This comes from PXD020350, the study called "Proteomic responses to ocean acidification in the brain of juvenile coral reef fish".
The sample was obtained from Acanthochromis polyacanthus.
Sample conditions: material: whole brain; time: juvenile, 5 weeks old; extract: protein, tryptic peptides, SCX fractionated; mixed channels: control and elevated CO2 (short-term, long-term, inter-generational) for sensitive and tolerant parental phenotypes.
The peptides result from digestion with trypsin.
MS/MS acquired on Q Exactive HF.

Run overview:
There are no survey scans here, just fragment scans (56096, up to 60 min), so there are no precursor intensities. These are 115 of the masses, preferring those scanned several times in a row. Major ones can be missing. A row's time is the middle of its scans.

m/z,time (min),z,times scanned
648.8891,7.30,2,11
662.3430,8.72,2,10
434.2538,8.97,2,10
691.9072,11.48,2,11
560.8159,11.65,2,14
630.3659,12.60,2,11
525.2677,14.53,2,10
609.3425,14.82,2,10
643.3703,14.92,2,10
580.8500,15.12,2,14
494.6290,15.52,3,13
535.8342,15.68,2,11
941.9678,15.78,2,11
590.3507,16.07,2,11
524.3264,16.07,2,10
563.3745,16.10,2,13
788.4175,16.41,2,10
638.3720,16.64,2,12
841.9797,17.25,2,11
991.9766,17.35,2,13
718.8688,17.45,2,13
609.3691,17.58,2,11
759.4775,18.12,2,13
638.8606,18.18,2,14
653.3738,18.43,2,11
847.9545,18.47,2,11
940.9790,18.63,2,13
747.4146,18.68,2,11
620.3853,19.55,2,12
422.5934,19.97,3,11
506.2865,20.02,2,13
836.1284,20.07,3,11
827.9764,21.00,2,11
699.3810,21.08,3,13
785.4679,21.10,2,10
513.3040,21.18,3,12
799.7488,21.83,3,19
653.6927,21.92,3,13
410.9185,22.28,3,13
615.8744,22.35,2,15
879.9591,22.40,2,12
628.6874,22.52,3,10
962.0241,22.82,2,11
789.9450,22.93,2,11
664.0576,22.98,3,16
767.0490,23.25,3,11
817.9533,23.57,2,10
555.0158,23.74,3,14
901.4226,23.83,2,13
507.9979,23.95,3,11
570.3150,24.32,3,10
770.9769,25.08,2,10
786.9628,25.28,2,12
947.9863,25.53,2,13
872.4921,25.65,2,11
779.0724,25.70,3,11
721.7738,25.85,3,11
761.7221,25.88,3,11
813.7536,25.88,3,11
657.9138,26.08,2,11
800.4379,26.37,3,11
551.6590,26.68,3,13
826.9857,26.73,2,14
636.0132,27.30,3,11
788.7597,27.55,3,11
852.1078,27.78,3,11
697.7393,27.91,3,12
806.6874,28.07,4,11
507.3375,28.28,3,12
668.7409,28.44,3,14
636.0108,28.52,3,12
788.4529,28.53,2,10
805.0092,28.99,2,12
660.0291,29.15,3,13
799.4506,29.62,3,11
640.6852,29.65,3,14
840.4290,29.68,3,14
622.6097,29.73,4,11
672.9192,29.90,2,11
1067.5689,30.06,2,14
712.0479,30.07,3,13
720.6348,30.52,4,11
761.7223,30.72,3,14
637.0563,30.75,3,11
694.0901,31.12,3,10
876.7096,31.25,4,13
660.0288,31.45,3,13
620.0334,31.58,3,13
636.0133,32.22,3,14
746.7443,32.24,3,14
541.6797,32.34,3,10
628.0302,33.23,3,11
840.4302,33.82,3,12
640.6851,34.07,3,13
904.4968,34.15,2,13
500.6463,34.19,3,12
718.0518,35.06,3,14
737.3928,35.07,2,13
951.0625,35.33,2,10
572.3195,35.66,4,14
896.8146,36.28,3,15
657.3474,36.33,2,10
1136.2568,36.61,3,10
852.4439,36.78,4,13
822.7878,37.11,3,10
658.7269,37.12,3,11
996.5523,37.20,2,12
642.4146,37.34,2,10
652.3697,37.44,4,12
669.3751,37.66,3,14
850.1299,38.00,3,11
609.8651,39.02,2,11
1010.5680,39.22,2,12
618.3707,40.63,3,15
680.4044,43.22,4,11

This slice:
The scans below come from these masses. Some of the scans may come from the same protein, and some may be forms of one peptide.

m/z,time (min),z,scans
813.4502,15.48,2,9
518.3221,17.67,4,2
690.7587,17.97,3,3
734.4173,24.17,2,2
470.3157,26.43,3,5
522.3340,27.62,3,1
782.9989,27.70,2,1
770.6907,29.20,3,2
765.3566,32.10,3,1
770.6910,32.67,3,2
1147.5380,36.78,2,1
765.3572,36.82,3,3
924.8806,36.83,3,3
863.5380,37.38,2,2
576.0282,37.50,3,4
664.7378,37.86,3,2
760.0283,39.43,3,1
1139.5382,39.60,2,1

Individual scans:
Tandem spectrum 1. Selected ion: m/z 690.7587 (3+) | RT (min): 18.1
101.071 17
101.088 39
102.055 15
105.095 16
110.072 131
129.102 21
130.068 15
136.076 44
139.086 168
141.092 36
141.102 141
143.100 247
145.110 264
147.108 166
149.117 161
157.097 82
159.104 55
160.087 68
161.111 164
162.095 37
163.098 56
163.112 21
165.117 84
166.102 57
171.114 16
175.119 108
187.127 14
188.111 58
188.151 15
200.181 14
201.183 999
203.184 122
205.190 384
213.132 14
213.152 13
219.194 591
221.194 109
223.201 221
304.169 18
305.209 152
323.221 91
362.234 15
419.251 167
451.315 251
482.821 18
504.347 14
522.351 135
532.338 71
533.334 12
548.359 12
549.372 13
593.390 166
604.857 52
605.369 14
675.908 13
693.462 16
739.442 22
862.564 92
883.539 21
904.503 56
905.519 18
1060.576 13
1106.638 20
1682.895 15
Likeliest peptide: (itraq8)-NLK(itraq8)EDGLVAAK(itraq8)
Est. probability: 99%
Close rivals: none
Source protein: Guanine nucleotide-binding protein G(o) subunit alpha (A0A3Q1EXH1)
Peak labels:
451.315 → y1
522.351 → y2
593.390 → y3
862.564 → y6
1106.638 → y8
419.251 → b1
532.338 → b2
482.821 → b3(2+)
604.857 → b5(2+)
739.442 → b8(2+)
504.347 → a2
102.055 → imm E
305.209 → tag ion

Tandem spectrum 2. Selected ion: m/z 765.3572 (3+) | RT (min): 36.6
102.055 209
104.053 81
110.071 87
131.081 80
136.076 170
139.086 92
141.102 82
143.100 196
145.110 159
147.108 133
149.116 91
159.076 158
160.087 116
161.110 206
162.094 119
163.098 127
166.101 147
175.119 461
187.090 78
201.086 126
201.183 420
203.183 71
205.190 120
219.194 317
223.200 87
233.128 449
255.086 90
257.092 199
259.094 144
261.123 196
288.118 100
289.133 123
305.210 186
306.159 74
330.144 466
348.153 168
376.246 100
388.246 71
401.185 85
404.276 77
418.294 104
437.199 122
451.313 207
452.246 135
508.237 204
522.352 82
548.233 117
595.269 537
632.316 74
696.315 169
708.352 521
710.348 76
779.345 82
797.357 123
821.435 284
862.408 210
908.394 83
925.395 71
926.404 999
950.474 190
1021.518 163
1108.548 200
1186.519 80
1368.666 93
Likeliest peptide: (itraq8)-M(ox)EDTEPYSAELLSAMMR
Est. probability: 99%
Close rivals: none
Source protein: a variant or close relative of Guanine nucleotide-binding protein G(o) subunit alpha (A0A3Q1EXH1)
Peak labels:
175.119 → y1
306.159 → y2
437.199 → y3
508.237 → y4
595.269 → y5
708.352 → y6
821.435 → y7
950.474 → y8
1021.518 → y9
1108.548 → y10
1368.666 → y12
452.246 → b1
696.315 → b3
797.357 → b4
926.404 → b5
1186.519 → b7
289.133 → y2-NH3
632.316 → b3-CH4SO
779.345 → b4-H2O
862.408 → b5-CH4SO
908.394 → b5-H2O
131.081 → int(SA-CO)
159.076 → int(SA)
201.086 → int(AE)
233.128 → int(PY-CO)
261.123 → int(PY)
288.118 → int(SAE)
330.144 → int(PYS-H2O)
348.153 → int(PYS)
548.233 → int(PYSAE)
102.055 → imm E
104.053 → imm M
136.076 → imm Y
305.210 → tag ion

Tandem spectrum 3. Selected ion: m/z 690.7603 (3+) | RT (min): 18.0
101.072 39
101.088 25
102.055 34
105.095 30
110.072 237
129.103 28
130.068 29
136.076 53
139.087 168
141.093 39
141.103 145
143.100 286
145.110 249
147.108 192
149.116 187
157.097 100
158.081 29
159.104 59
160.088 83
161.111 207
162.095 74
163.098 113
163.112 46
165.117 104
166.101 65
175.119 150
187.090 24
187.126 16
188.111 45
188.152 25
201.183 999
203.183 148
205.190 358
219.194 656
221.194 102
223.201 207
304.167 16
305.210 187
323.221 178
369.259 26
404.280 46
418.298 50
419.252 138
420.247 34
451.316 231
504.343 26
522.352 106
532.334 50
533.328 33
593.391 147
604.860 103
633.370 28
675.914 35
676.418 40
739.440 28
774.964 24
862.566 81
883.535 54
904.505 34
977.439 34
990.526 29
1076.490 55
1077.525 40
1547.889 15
The same precursor as scan 1 and at about the same time. Shared peaks include that scan's b1, b2, b5(2+), b8(2+), y1, y2, y3 and y6.
Likeliest peptide: (itraq8)-NLK(itraq8)EDGLVAAK(itraq8)
Est. probability: 90%
Close rivals: none
Source protein: Guanine nucleotide-binding protein G(o) subunit alpha (A0A3Q1EXH1)
Peak labels:
451.316 → y1
522.352 → y2
593.391 → y3
862.566 → y6
419.252 → b1
532.334 → b2
604.860 → b5(2+)
633.370 → b6(2+)
739.440 → b8(2+)
774.964 → b9(2+)
504.343 → a2
102.055 → imm E
305.210 → tag ion

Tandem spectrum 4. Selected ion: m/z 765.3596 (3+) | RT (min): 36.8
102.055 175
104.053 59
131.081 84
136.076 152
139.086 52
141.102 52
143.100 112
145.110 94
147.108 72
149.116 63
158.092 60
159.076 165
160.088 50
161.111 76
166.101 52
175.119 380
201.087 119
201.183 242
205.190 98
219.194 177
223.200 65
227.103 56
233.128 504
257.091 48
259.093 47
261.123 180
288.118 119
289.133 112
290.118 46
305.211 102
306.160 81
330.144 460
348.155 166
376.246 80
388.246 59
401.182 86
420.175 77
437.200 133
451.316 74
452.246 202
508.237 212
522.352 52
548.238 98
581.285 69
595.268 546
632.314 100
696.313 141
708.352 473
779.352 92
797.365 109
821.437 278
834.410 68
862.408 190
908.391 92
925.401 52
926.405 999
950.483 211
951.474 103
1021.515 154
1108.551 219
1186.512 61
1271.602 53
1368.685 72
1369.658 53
The same precursor as scan 2 and at about the same time. Shared peaks include that scan's y3, y4, y5, y6, y7, y8, y9 and y10.
Likeliest peptide: (itraq8)-M(ox)EDTEPYSAELLSAMMR
Est. probability: 99%
Close rivals: none
Source protein: a variant or close relative of Guanine nucleotide-binding protein G(o) subunit alpha (A0A3Q1EXH1)
Peak labels:
175.119 → y1
306.160 → y2
437.200 → y3
508.237 → y4
595.268 → y5
708.352 → y6
821.437 → y7
950.483 → y8
1021.515 → y9
1108.551 → y10
1271.602 → y11
452.246 → b1
581.285 → b2
696.313 → b3
797.365 → b4
926.405 → b5
1186.512 → b7
158.092 → y1-NH3
289.133 → y2-NH3
420.175 → y3-NH3
632.314 → b3-CH4SO
779.352 → b4-H2O
862.408 → b5-CH4SO
908.391 → b5-H2O
131.081 → int(SA-CO)
159.076 → int(SA)
201.087 → int(AE)
227.103 → int(EP)
233.128 → int(PY-CO)
261.123 → int(PY)
288.118 → int(SAE)
290.118 → int(SAM)
330.144 → int(PYS-H2O)
348.155 → int(PYS)
548.238 → int(PYSAE)
102.055 → imm E
104.053 → imm M
136.076 → imm Y
305.211 → tag ion

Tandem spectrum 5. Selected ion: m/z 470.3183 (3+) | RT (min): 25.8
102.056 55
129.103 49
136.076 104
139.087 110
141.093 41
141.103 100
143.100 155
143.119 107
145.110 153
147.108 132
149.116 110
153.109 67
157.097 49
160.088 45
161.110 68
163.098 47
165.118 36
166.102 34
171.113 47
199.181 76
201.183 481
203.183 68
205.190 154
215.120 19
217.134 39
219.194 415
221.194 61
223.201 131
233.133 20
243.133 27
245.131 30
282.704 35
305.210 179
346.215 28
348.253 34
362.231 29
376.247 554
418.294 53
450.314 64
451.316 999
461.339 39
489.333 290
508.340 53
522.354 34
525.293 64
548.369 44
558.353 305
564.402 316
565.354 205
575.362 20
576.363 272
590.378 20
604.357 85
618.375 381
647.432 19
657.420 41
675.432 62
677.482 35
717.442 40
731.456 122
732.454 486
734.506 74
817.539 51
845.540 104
Likeliest peptide: (itraq8)-ALSVGLIK(itraq8)
Est. probability: 99%
Close rivals: none
Source protein: 26S proteasome non-ATPase regulatory subunit 13 (A0A3Q1G1M6)
Peak labels:
451.316 → y1
564.402 → y2
282.704 → y2(2+)
677.482 → y3
734.506 → y4
376.247 → b1
489.333 → b2
576.363 → b3
675.432 → b4
732.454 → b5
845.540 → b6
508.340 → y7-H2O(2+)
558.353 → b3-H2O
657.420 → b4-H2O
348.253 → a1
461.339 → a2
548.369 → a3
647.432 → a4
817.539 → a6
129.103 → int(VG-CO)
143.119 → int(GL-CO)
157.097 → int(VG)
171.113 → int(GL)
305.210 → tag ion

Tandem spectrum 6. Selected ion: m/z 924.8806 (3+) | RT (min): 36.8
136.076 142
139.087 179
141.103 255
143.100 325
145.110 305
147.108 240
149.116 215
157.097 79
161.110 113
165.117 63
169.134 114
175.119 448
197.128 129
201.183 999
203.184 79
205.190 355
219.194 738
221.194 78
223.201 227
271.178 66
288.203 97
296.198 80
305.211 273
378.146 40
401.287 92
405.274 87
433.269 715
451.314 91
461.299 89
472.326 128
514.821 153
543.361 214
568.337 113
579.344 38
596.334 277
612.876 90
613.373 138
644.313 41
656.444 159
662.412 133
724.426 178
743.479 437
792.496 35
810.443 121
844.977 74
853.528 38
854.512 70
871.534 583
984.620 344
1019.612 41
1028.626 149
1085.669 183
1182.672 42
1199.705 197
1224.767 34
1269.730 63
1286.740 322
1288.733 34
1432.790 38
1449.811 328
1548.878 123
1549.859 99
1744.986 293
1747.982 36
Likeliest peptide: (itraq8)-QYK(itraq8)PVVYSNTIQSLAAILR
Est. probability: 99%
Close rivals: none
Source protein: Guanine nucleotide-binding protein G(o) subunit alpha (A0A3Q1EXH1)
Peak labels:
175.119 → y1
288.203 → y2
401.287 → y3
472.326 → y4
543.361 → y5
656.444 → y6
743.479 → y7
871.534 → y8
984.620 → y9
1085.669 → y10
1199.705 → y11
1286.740 → y12
1449.811 → y13
1548.878 → y14
1744.986 → y16
433.269 → b1
596.334 → b2
1028.626 → b3
514.821 → b3(2+)
1224.767 → b5
612.876 → b5(2+)
662.412 → b6(2+)
271.178 → y2-NH3
853.528 → y8-H2O
854.512 → y8-NH3
1182.672 → y11-NH3
1269.730 → y12-NH3
1432.790 → y13-NH3
405.274 → a1
568.337 → a2
169.134 → int(PV-CO)
197.128 → int(PV)
296.198 → int(PVV)
792.496 → int(YK(itraq8)PV)
136.076 → imm Y
305.211 → tag ion

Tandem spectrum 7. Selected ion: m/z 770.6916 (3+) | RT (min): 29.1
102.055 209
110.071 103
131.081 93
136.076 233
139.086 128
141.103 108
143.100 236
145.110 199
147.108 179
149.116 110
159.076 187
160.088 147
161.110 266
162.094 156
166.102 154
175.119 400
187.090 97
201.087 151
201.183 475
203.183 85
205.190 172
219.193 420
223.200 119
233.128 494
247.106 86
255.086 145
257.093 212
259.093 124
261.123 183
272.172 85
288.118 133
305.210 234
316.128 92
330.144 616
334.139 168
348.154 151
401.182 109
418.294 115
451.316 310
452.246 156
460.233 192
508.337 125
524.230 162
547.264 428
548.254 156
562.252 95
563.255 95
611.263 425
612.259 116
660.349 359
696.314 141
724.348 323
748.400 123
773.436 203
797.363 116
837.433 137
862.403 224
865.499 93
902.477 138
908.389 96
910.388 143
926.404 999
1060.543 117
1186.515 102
Compared with scan 4, the neutral mass is about 16.00 Da heavier. The peaks in common include that scan's b1, b3, b4, b5, b7 and y1. Moved by the same mass: that scan's y4 to 524.230, y5 to 611.263, y6 to 724.348, y7 to 837.433.
Likeliest peptide: (itraq8)-M(ox)EDTEPYSAELLSAMM(ox)R
Est. probability: 60%
Close rivals: (itraq8)-M(ox)EDTEPYSAELLSAM(ox)MR (40%)
Source protein: a variant or close relative of Guanine nucleotide-binding protein G(o) subunit alpha (A0A3Q1EXH1)
Peak labels (top candidate):
175.119 → y1
524.230 → y4
611.263 → y5
724.348 → y6
837.433 → y7
452.246 → b1
696.314 → b3
797.363 → b4
926.404 → b5
1186.515 → b7
460.233 → y4-CH4SO
547.264 → y5-CH4SO
660.349 → y6-CH4SO
773.436 → y7-CH4SO
902.477 → y8-CH4SO
1060.543 → y10-CH4SO
862.403 → b5-CH4SO
908.389 → b5-H2O
288.118 → int(SAE)
330.144 → int(PYS-H2O)
348.154 → int(PYS)
102.055 → imm E
136.076 → imm Y
305.210 → tag ion

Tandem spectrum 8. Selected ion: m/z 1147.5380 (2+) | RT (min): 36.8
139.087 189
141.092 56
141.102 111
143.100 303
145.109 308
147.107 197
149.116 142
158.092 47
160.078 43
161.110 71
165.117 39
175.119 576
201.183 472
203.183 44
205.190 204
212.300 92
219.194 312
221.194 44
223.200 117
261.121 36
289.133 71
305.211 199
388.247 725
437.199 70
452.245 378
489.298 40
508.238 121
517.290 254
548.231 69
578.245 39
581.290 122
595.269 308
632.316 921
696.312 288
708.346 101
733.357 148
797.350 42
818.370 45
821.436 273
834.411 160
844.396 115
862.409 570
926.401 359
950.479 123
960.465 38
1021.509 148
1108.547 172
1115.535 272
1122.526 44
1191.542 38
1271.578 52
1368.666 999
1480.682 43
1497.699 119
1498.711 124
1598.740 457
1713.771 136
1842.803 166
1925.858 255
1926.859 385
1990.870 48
Same neutral mass as scan 4, at another charge and at about the same time. The peaks in common include scan 4's y3, y4, y5, y6, y7, y8, y9 and y10.
Likeliest peptide: (itraq8)-M(ox)EDTEPYSAELLSAMMR
Est. probability: 99%
Close rivals: none
Source protein: a variant or close relative of Guanine nucleotide-binding protein G(o) subunit alpha (A0A3Q1EXH1)
Peak labels:
175.119 → y1
437.199 → y3
508.238 → y4
595.269 → y5
708.346 → y6
821.436 → y7
950.479 → y8
1021.509 → y9
1108.547 → y10
1368.666 → y12
1497.699 → y13
1598.740 → y14
1713.771 → y15
1842.803 → y16
452.245 → b1
581.290 → b2
696.312 → b3
797.350 → b4
926.401 → b5
158.092 → y1-NH3
289.133 → y2-NH3
578.245 → y5-NH3
1480.682 → y13-NH3
517.290 → b2-CH4SO
632.316 → b3-CH4SO
733.357 → b4-CH4SO
862.409 → b5-CH4SO
1122.526 → b7-CH4SO
1115.535 → parent-CH4SO(2+)
261.121 → int(PY)
548.231 → int(PYSAE)
305.211 → tag ion
1498.711 → y13 iso1

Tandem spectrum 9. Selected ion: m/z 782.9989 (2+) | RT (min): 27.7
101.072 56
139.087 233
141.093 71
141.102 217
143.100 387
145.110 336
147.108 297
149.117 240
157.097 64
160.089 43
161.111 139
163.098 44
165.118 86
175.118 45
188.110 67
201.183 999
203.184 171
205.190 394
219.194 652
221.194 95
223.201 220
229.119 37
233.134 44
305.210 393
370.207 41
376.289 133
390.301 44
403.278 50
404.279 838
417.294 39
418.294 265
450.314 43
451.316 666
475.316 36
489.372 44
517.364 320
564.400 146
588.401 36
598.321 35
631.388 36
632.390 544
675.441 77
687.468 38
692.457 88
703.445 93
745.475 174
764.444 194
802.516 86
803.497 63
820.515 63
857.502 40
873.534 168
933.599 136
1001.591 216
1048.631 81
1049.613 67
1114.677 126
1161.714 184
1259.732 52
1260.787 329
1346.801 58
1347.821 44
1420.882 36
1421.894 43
Likeliest peptide: (itraq8)-VLDLQQIK(itraq8)
Est. probability: 99%
Close rivals: none
Source protein: 26S proteasome non-ATPase regulatory subunit 13 (A0A3Q1G1M6)
Peak labels:
451.316 → y1
564.400 → y2
692.457 → y3
820.515 → y4
933.599 → y5
1048.631 → y6
1161.714 → y7
404.279 → b1
517.364 → b2
632.390 → b3
745.475 → b4
873.534 → b5
1001.591 → b6
1114.677 → b7
675.441 → y3-NH3
803.497 → y4-NH3
376.289 → a1
489.372 → a2
370.207 → int(LQQ)
101.072 → imm Q
305.210 → tag ion

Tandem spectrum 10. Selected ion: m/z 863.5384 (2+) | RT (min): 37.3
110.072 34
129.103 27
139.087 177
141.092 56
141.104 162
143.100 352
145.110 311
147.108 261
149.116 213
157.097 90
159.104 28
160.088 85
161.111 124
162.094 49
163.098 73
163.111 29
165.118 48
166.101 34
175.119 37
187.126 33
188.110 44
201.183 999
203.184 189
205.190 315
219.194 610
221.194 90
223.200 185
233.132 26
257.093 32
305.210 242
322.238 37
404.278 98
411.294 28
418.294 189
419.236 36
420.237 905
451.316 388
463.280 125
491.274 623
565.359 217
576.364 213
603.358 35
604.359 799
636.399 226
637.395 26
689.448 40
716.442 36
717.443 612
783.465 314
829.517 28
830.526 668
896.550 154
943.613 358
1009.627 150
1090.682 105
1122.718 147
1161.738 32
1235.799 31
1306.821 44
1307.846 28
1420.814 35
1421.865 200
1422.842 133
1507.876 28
Likeliest peptide: (itraq8)-DALLLIFANK(itraq8)
Est. probability: 50%
Close rivals: (itraq8)-DAIILIFANK(itraq8) (50%)
Source protein: E3 ubiquitin-protein ligase TRIM23 (A0A3Q1FZ07)
Peak labels (top candidate):
451.316 → y1
565.359 → y2
636.399 → y3
783.465 → y4
896.550 → y5
1009.627 → y6
1122.718 → y7
1235.799 → y8
1306.821 → y9
420.237 → b1
491.274 → b2
604.359 → b3
717.443 → b4
830.526 → b5
943.613 → b6
1090.682 → b7
463.280 → a2
576.364 → a3
689.448 → a4
411.294 → int(ALLL)
305.210 → tag ion

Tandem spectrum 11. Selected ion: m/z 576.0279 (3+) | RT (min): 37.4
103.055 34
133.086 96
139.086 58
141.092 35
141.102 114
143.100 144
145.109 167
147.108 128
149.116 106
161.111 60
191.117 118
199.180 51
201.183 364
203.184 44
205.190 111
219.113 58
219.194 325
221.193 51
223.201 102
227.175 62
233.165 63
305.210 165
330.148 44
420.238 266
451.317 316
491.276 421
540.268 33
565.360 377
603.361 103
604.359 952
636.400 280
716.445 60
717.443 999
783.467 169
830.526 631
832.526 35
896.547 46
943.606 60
Likeliest peptide: (itraq8)-DALLLIFANK(itraq8)
Est. probability: 50%
Close rivals: (itraq8)-DAIILIFANK(itraq8) (50%)
Source protein: E3 ubiquitin-protein ligase TRIM23 (A0A3Q1FZ07)
Peak labels (top candidate):
451.317 → y1
565.360 → y2
636.400 → y3
783.467 → y4
896.547 → y5
420.238 → b1
491.276 → b2
604.359 → b3
717.443 → b4
830.526 → b5
943.606 → b6
191.117 → int(FA-CO)
199.180 → int(LL-CO)
219.113 → int(FA)
227.175 → int(LL)
305.210 → tag ion

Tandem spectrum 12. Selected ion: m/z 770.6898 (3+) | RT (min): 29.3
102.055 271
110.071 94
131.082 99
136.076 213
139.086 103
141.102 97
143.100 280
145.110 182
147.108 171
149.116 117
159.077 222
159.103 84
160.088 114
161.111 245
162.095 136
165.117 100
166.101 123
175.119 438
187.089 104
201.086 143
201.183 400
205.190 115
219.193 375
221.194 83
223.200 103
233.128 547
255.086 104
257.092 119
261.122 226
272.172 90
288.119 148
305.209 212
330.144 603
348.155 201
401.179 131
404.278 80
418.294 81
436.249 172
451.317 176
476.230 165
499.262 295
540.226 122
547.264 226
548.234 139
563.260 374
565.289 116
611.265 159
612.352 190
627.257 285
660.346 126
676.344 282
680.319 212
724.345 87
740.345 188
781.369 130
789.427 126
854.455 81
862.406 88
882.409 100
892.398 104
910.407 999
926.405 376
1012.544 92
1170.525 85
Likeliest peptide: (itraq8)-MEDTEPYSAELLSAM(ox)M(ox)R
Est. probability: 99%
Close rivals: none
Source protein: a variant or close relative of Guanine nucleotide-binding protein G(o) subunit alpha (A0A3Q1EXH1)
Peak labels:
175.119 → y1
540.226 → y4
627.257 → y5
740.345 → y6
436.249 → b1
565.289 → b2
680.319 → b3
781.369 → b4
910.407 → b5
1170.525 → b7
476.230 → y4-CH4SO
563.260 → y5-CH4SO
676.344 → y6-CH4SO
789.427 → y7-CH4SO
892.398 → b5-H2O
882.409 → a5
288.119 → int(SAE)
330.144 → int(PYS-H2O)
348.155 → int(PYS)
548.234 → int(PYSAE)
102.055 → imm E
136.076 → imm Y
305.209 → tag ion

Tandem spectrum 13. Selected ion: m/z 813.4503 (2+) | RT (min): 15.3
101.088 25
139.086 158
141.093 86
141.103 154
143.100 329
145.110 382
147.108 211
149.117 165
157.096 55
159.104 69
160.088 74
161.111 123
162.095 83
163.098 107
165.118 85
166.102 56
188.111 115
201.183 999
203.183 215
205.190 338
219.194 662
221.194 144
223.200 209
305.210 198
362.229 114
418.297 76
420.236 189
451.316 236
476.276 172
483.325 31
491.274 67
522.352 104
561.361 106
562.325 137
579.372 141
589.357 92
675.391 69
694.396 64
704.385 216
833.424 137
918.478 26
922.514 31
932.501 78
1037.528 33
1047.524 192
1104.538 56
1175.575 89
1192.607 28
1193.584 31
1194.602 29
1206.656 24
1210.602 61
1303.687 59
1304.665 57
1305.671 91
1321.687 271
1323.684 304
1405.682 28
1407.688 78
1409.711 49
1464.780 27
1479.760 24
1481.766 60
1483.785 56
Likeliest peptide: (itraq8)-GNIDEVDQK(itraq8)
Est. probability: 99%
Close rivals: none
Source protein: 26S proteasome non-ATPase regulatory subunit 13 (A0A3Q1G1M6)
Peak labels:
451.316 → y1
579.372 → y2
694.396 → y3
922.514 → y5
1037.528 → y6
362.229 → b1
476.276 → b2
589.357 → b3
704.385 → b4
833.424 → b5
932.501 → b6
1047.524 → b7
1175.575 → b8
561.361 → a3
305.210 → tag ion
Probably co-isolated: (itraq8)-DAAINEADAK(itraq8) [z=2] - b2 491.274, y2 522.352, b4 675.391, b6 918.478, b8 1104.538, y9 1206.656

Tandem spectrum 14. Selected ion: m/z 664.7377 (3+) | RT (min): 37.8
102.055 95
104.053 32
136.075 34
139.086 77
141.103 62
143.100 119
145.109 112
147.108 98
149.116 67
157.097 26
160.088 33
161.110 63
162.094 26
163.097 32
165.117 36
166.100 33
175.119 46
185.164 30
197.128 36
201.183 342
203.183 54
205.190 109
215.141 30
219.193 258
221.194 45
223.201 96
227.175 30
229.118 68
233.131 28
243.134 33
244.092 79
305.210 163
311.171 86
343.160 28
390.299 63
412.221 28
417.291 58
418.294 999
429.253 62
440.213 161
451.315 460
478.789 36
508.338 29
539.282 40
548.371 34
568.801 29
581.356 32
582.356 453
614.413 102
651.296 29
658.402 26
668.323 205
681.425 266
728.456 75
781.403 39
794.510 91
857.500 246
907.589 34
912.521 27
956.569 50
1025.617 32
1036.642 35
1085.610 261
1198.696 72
Likeliest peptide: (itraq8)-IPVNEVELLVMK(itraq8)
Est. probability: 99%
Close rivals: none
Source protein: 26S proteasome non-ATPase regulatory subunit 13 (A0A3Q1G1M6)
Peak labels:
451.315 → y1
582.356 → y2
681.425 → y3
794.510 → y4
907.589 → y5
1036.642 → y6
418.294 → b1
614.413 → b3
728.456 → b4
857.500 → b5
956.569 → b6
1085.610 → b7
1198.696 → b8
390.299 → a1
197.128 → int(PV)
227.175 → int(LL)
229.118 → int(EV)
243.134 → int(EL)
244.092 → int(NE)
311.171 → int(PVN)
343.160 → int(VNE)
440.213 → int(PVNE)
539.282 → int(PVNEV)
668.323 → int(PVNEVE)
102.055 → imm E
104.053 → imm M
305.210 → tag ion

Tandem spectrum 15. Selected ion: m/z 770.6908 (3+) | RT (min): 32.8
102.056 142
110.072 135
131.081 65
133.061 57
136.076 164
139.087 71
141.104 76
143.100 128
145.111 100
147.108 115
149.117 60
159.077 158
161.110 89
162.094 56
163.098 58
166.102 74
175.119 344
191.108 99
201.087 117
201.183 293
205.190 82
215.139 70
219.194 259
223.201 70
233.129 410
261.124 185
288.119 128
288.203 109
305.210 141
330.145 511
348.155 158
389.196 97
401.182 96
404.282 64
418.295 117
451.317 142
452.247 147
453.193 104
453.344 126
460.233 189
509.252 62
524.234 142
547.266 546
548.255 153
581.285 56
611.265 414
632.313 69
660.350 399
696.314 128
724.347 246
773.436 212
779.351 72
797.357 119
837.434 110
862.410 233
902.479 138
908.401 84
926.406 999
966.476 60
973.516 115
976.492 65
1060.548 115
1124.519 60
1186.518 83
Relative to scan 8, this peptide measures about 15.99 Da heavier. Recurring here: scan 8's b1, b2, b3, b4, b5 and y1. Moved by the same mass: scan 8's y3 to 453.193, y4 to 524.234, y5 to 611.265, y6 to 724.347, y7 to 837.434.
Likeliest peptide: (itraq8)-M(ox)EDTEPYSAELLSAMM(ox)R
Est. probability: 60%
Close rivals: (itraq8)-M(ox)EDTEPYSAELLSAM(ox)MR (40%)
Source protein: a variant or close relative of Guanine nucleotide-binding protein G(o) subunit alpha (A0A3Q1EXH1)
Peak labels (top candidate):
175.119 → y1
453.193 → y3
524.234 → y4
611.265 → y5
724.347 → y6
837.434 → y7
966.476 → y8
452.247 → b1
581.285 → b2
696.314 → b3
797.357 → b4
926.406 → b5
1186.518 → b7
389.196 → y3-CH4SO
460.233 → y4-CH4SO
547.266 → y5-CH4SO
660.350 → y6-CH4SO
773.436 → y7-CH4SO
902.479 → y8-CH4SO
973.516 → y9-CH4SO
1060.548 → y10-CH4SO
779.351 → b4-H2O
862.410 → b5-CH4SO
908.401 → b5-H2O
288.119 → int(SAE)
330.145 → int(PYS-H2O)
348.155 → int(PYS)
102.056 → imm E
136.076 → imm Y
305.210 → tag ion

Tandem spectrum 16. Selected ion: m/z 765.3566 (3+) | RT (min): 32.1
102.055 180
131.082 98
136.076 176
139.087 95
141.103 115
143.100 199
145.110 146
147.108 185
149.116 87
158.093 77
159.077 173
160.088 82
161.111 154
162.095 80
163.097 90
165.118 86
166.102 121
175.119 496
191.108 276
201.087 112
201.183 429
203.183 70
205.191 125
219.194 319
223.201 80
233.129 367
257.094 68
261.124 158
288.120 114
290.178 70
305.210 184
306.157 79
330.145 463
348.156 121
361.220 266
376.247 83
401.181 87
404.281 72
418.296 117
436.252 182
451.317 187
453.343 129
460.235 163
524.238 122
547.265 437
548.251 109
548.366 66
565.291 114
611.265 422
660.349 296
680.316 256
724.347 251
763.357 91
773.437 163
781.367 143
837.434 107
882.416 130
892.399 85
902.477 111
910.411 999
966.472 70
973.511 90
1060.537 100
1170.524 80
Against scan 12, this peptide measures about 16.00 Da lighter. The peaks in common include scan 12's b1, b2, b3, b4, b5, b7 and y1. Shifted by that mass: that scan's y4 to 524.238, y5 to 611.265, y6 to 724.347.
Likeliest peptide: (itraq8)-MEDTEPYSAELLSAM(ox)MR
Est. probability: 80%
Close rivals: (itraq8)-MEDTEPYSAELLSAMM(ox)R (15%)
Source protein: a variant or close relative of Guanine nucleotide-binding protein G(o) subunit alpha (A0A3Q1EXH1)
Peak labels (top candidate):
175.119 → y1
306.157 → y2
524.238 → y4
611.265 → y5
724.347 → y6
837.434 → y7
966.472 → y8
436.252 → b1
565.291 → b2
680.316 → b3
781.367 → b4
910.411 → b5
1170.524 → b7
158.093 → y1-NH3
460.235 → y4-CH4SO
547.265 → y5-CH4SO
660.349 → y6-CH4SO
773.437 → y7-CH4SO
902.477 → y8-CH4SO
973.511 → y9-CH4SO
1060.537 → y10-CH4SO
763.357 → b4-H2O
892.399 → b5-H2O
882.416 → a5
288.120 → int(SAE)
330.145 → int(PYS-H2O)
348.156 → int(PYS)
102.055 → imm E
136.076 → imm Y
305.210 → tag ion

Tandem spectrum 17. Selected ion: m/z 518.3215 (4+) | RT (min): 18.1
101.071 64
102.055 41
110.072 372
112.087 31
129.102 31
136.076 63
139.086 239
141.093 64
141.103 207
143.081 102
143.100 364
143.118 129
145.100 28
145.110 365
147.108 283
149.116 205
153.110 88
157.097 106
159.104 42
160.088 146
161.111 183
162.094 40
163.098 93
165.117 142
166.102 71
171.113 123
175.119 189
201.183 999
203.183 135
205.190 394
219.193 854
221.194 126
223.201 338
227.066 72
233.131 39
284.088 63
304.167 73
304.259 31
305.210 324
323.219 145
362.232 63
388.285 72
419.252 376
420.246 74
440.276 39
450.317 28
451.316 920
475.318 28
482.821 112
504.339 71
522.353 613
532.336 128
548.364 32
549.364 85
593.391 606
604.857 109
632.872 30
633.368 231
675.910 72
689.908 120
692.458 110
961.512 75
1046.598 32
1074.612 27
Same neutral mass as scan 3, at another charge and at about the same time. Shared peaks include that scan's b1, b2, b5(2+), b6(2+), y1, y2 and y3.
Likeliest peptide: (itraq8)-NLK(itraq8)EDGLVAAK(itraq8)
Est. probability: 99%
Close rivals: none
Source protein: Guanine nucleotide-binding protein G(o) subunit alpha (A0A3Q1EXH1)
Peak labels:
451.316 → y1
522.353 → y2
593.391 → y3
692.458 → y4
419.252 → b1
532.336 → b2
482.821 → b3(2+)
604.857 → b5(2+)
633.368 → b6(2+)
689.908 → b7(2+)
504.339 → a2
102.055 → imm E
305.210 → tag ion

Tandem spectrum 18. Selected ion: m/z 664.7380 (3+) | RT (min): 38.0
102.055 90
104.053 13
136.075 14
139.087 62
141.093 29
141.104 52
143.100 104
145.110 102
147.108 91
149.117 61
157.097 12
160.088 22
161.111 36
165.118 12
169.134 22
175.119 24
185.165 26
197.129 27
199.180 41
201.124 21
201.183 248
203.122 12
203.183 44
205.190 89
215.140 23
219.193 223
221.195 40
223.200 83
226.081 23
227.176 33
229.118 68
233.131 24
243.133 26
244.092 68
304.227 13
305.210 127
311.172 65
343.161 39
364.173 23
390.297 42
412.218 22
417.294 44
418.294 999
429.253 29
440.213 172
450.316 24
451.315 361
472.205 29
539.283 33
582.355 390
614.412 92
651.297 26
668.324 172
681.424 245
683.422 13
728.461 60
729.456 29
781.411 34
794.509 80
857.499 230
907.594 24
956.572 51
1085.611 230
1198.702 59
Same precursor as scan 14 and at about the same time. Recurring here: that scan's b6, b7, b8, y1, y2, y3, y4 and y5.
Likeliest peptide: (itraq8)-IPVNEVELLVMK(itraq8)
Est. probability: 99%
Close rivals: none
Source protein: 26S proteasome non-ATPase regulatory subunit 13 (A0A3Q1G1M6)
Peak labels:
451.315 → y1
582.355 → y2
681.424 → y3
794.509 → y4
907.594 → y5
418.294 → b1
614.412 → b3
728.461 → b4
857.499 → b5
956.572 → b6
1085.611 → b7
1198.702 → b8
390.297 → a1
169.134 → int(PV-CO)
197.129 → int(PV)
199.180 → int(LL-CO)
201.124 → int(EV-CO)
215.140 → int(EL-CO)
226.081 → int(NE-H2O)
227.176 → int(LL)
229.118 → int(EV)
243.133 → int(EL)
244.092 → int(NE)
311.172 → int(PVN)
343.161 → int(VNE)
440.213 → int(PVNE)
472.205 → int(NEVE)
539.283 → int(PVNEV)
668.324 → int(PVNEVE)
102.055 → imm E
104.053 → imm M
305.210 → tag ion

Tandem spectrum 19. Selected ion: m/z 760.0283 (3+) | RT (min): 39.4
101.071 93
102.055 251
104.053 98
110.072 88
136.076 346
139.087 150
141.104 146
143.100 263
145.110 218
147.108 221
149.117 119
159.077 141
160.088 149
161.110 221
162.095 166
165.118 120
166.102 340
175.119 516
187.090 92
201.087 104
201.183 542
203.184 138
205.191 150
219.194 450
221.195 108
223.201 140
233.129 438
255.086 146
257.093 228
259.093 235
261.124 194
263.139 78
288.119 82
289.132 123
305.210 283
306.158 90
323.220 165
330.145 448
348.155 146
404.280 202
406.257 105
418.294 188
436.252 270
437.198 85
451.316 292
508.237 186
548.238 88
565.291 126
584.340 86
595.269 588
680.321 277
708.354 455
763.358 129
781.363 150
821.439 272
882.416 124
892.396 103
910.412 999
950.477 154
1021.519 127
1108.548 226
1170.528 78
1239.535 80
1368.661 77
Against scan 2, this peptide measures about 15.99 Da lighter. Shared peaks include scan 2's y4, y5, y6, y7, y8, y9, y10 and y12. Shifted by that mass: that scan's b1 to 436.252, b3 to 680.321, b4 to 781.363, b5 to 910.412, b7 to 1170.528.
Likeliest peptide: (itraq8)-MEDTEPYSAELLSAMMR
Est. probability: 99%
Close rivals: none
Source protein: a variant or close relative of Guanine nucleotide-binding protein G(o) subunit alpha (A0A3Q1EXH1)
Peak labels:
175.119 → y1
306.158 → y2
437.198 → y3
508.237 → y4
595.269 → y5
708.354 → y6
821.439 → y7
950.477 → y8
1021.519 → y9
1108.548 → y10
1368.661 → y12
436.252 → b1
565.291 → b2
680.321 → b3
781.363 → b4
910.412 → b5
1170.528 → b7
289.132 → y2-NH3
763.358 → b4-H2O
892.396 → b5-H2O
882.416 → a5
159.077 → int(SA)
201.087 → int(AE)
233.129 → int(PY-CO)
261.124 → int(PY)
288.119 → int(SAE)
330.145 → int(PYS-H2O)
348.155 → int(PYS)
548.238 → int(PYSAE)
102.055 → imm E
104.053 → imm M
136.076 → imm Y
305.210 → tag ion

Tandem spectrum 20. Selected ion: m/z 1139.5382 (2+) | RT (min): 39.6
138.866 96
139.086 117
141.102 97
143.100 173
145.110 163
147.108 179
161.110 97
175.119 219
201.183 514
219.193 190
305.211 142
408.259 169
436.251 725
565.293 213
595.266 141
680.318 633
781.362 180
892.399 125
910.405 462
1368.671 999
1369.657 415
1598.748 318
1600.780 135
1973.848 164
Same neutral mass as scan 19, in a different charge state and at about the same time. Shared peaks include that scan's b1, b2, b3, b4, b5, y1 and y5.
Likeliest peptide: (itraq8)-MEDTEPYSAELLSAMMR
Est. probability: 90%
Close rivals: none
Source protein: a variant or close relative of Guanine nucleotide-binding protein G(o) subunit alpha (A0A3Q1EXH1)
Peak labels:
175.119 → y1
595.266 → y5
1598.748 → y14
436.251 → b1
565.293 → b2
680.318 → b3
781.362 → b4
910.405 → b5
892.399 → b5-H2O
408.259 → a1
305.211 → tag ion

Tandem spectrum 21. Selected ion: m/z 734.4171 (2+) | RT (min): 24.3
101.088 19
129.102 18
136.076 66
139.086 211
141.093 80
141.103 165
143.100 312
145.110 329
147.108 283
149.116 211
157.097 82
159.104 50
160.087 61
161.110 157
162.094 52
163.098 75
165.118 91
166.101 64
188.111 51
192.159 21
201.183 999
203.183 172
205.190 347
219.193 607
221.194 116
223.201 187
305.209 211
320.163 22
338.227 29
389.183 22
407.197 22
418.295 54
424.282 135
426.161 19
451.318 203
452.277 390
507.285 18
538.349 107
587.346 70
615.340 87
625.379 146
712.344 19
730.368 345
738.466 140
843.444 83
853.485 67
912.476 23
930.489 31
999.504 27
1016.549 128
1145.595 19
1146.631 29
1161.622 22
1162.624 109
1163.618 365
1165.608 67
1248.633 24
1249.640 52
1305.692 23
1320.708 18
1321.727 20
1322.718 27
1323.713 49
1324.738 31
Likeliest peptide: (itraq8)-FYDLSSK(itraq8)
Est. probability: 99%
Close rivals: none
Source protein: 26S proteasome non-ATPase regulatory subunit 13 (A0A3Q1G1M6)
Peak labels:
451.318 → y1
538.349 → y2
625.379 → y3
738.466 → y4
853.485 → y5
1016.549 → y6
452.277 → b1
615.340 → b2
730.368 → b3
843.444 → b4
930.489 → b5
912.476 → b5-H2O
999.504 → b6-H2O
424.282 → a1
587.346 → a2
136.076 → imm Y
305.209 → tag ion

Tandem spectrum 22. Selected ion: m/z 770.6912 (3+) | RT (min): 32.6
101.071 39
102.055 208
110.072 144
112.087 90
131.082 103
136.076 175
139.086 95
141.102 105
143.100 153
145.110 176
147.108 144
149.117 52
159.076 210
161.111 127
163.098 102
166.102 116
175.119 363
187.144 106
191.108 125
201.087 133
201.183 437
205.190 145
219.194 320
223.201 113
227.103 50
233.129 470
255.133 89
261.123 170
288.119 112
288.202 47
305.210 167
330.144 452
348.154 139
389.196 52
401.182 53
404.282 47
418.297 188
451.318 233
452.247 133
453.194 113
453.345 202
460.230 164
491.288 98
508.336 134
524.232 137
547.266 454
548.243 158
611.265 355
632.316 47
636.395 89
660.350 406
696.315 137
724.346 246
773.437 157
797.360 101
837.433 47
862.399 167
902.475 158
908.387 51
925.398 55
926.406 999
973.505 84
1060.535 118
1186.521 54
Compared with scan 8, this peptide measures about 15.99 Da heavier. Recurring here: that scan's b1, b3, b4, b5 and y1. Shifted by that mass: that scan's y3 to 453.194, y4 to 524.232, y5 to 611.265, y6 to 724.346, y7 to 837.433.
Likeliest peptide: (itraq8)-M(ox)EDTEPYSAELLSAMM(ox)R
Est. probability: 60%
Close rivals: (itraq8)-M(ox)EDTEPYSAELLSAM(ox)MR (40%)
Source protein: a variant or close relative of Guanine nucleotide-binding protein G(o) subunit alpha (A0A3Q1EXH1)
Peak labels (top candidate):
175.119 → y1
453.194 → y3
227.103 → y3(2+)
524.232 → y4
611.265 → y5
724.346 → y6
837.433 → y7
452.247 → b1
696.315 → b3
797.360 → b4
926.406 → b5
1186.521 → b7
389.196 → y3-CH4SO
460.230 → y4-CH4SO
547.266 → y5-CH4SO
660.350 → y6-CH4SO
773.437 → y7-CH4SO
902.475 → y8-CH4SO
632.316 → b3-CH4SO
908.387 → b5-H2O
288.119 → int(SAE)
330.144 → int(PYS-H2O)
348.154 → int(PYS)
102.055 → imm E
112.087 → imm R-NH3
136.076 → imm Y
305.210 → tag ion

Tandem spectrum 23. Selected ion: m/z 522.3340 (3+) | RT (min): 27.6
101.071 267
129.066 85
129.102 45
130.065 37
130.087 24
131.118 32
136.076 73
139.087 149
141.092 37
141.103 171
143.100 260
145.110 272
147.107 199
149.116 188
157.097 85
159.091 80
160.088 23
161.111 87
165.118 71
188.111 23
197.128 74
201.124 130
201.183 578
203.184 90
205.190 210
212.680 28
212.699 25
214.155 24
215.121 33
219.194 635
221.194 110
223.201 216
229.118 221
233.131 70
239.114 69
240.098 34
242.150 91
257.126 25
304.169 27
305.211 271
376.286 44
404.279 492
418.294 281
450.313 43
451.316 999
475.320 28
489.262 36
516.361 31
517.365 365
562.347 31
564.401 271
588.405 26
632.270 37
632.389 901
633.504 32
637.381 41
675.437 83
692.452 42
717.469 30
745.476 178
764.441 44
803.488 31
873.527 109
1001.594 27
Same neutral mass as scan 9, in a different charge state and at about the same time. The peaks in common include scan 9's b2, b3, b4, b5, b6, y1, y2 and y3.
Likeliest peptide: (itraq8)-VLDLQQIK(itraq8)
Est. probability: 99%
Close rivals: none
Source protein: 26S proteasome non-ATPase regulatory subunit 13 (A0A3Q1G1M6)
Peak labels:
451.316 → y1
564.401 → y2
692.452 → y3
404.279 → b1
517.365 → b2
632.389 → b3
745.476 → b4
873.527 → b5
1001.594 → b6
675.437 → y3-NH3
803.488 → y4-NH3
376.286 → a1
101.071 → imm Q
305.211 → tag ion

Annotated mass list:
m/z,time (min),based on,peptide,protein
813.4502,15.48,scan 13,(itraq8)-GNIDEVDQK(itraq8),26S proteasome non-ATPase regulatory subunit 13 (A0A3Q1G1M6)
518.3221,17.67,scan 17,(itraq8)-NLK(itraq8)EDGLVAAK(itraq8),Guanine nucleotide-binding protein G(o) subunit alpha (A0A3Q1EXH1)
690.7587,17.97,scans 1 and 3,(itraq8)-NLK(itraq8)EDGLVAAK(itraq8),Guanine nucleotide-binding protein G(o) subunit alpha (A0A3Q1EXH1)
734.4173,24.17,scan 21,(itraq8)-FYDLSSK(itraq8),26S proteasome non-ATPase regulatory subunit 13 (A0A3Q1G1M6)
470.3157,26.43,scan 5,(itraq8)-ALSVGLIK(itraq8),26S proteasome non-ATPase regulatory subunit 13 (A0A3Q1G1M6)
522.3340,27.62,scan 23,(itraq8)-VLDLQQIK(itraq8),26S proteasome non-ATPase regulatory subunit 13 (A0A3Q1G1M6)
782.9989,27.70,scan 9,(itraq8)-VLDLQQIK(itraq8),26S proteasome non-ATPase regulatory subunit 13 (A0A3Q1G1M6)
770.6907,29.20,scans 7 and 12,(itraq8)-MEDTEPYSAELLSAM(ox)M(ox)R,a variant or close relative of Guanine nucleotide-binding protein G(o) subunit alpha (A0A3Q1EXH1)
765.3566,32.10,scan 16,(itraq8)-MEDTEPYSAELLSAM(ox)MR (site uncertain),a variant or close relative of Guanine nucleotide-binding protein G(o) subunit alpha (A0A3Q1EXH1)
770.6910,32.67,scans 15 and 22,(itraq8)-M(ox)EDTEPYSAELLSAMM(ox)R (site uncertain),a variant or close relative of Guanine nucleotide-binding protein G(o) subunit alpha (A0A3Q1EXH1)
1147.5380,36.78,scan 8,(itraq8)-M(ox)EDTEPYSAELLSAMMR,a variant or close relative of Guanine nucleotide-binding protein G(o) subunit alpha (A0A3Q1EXH1)
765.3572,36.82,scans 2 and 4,(itraq8)-M(ox)EDTEPYSAELLSAMMR,a variant or close relative of Guanine nucleotide-binding protein G(o) subunit alpha (A0A3Q1EXH1)
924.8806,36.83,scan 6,(itraq8)-QYK(itraq8)PVVYSNTIQSLAAILR,Guanine nucleotide-binding protein G(o) subunit alpha (A0A3Q1EXH1)
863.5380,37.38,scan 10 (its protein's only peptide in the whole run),(itraq8)-DALLLIFANK(itraq8) (I or L uncertain),E3 ubiquitin-protein ligase TRIM23 (A0A3Q1FZ07) (rests on one peptide)
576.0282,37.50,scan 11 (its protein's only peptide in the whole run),(itraq8)-DALLLIFANK(itraq8) (I or L uncertain),E3 ubiquitin-protein ligase TRIM23 (A0A3Q1FZ07) (rests on one peptide)
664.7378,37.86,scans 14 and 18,(itraq8)-IPVNEVELLVMK(itraq8),26S proteasome non-ATPase regulatory subunit 13 (A0A3Q1G1M6)
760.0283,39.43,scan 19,(itraq8)-MEDTEPYSAELLSAMMR,a variant or close relative of Guanine nucleotide-binding protein G(o) subunit alpha (A0A3Q1EXH1)
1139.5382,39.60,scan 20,(itraq8)-MEDTEPYSAELLSAMMR,a variant or close relative of Guanine nucleotide-binding protein G(o) subunit alpha (A0A3Q1EXH1)

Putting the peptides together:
- Scans 1, 2, 3, 4, 6, 7, 8, 12, 15, 16, 17, 19, 20 and 22: 3 peptides of Guanine nucleotide-binding protein G(o) subunit alpha (A0A3Q1EXH1) or of its close relatives.
- Scans 5, 9, 13, 14, 18, 21 and 23: 5 peptides of 26S proteasome non-ATPase regulatory subunit 13 (A0A3Q1G1M6). These scans cover residues 158-164, 305-333 and 343-350 of its 379 residues.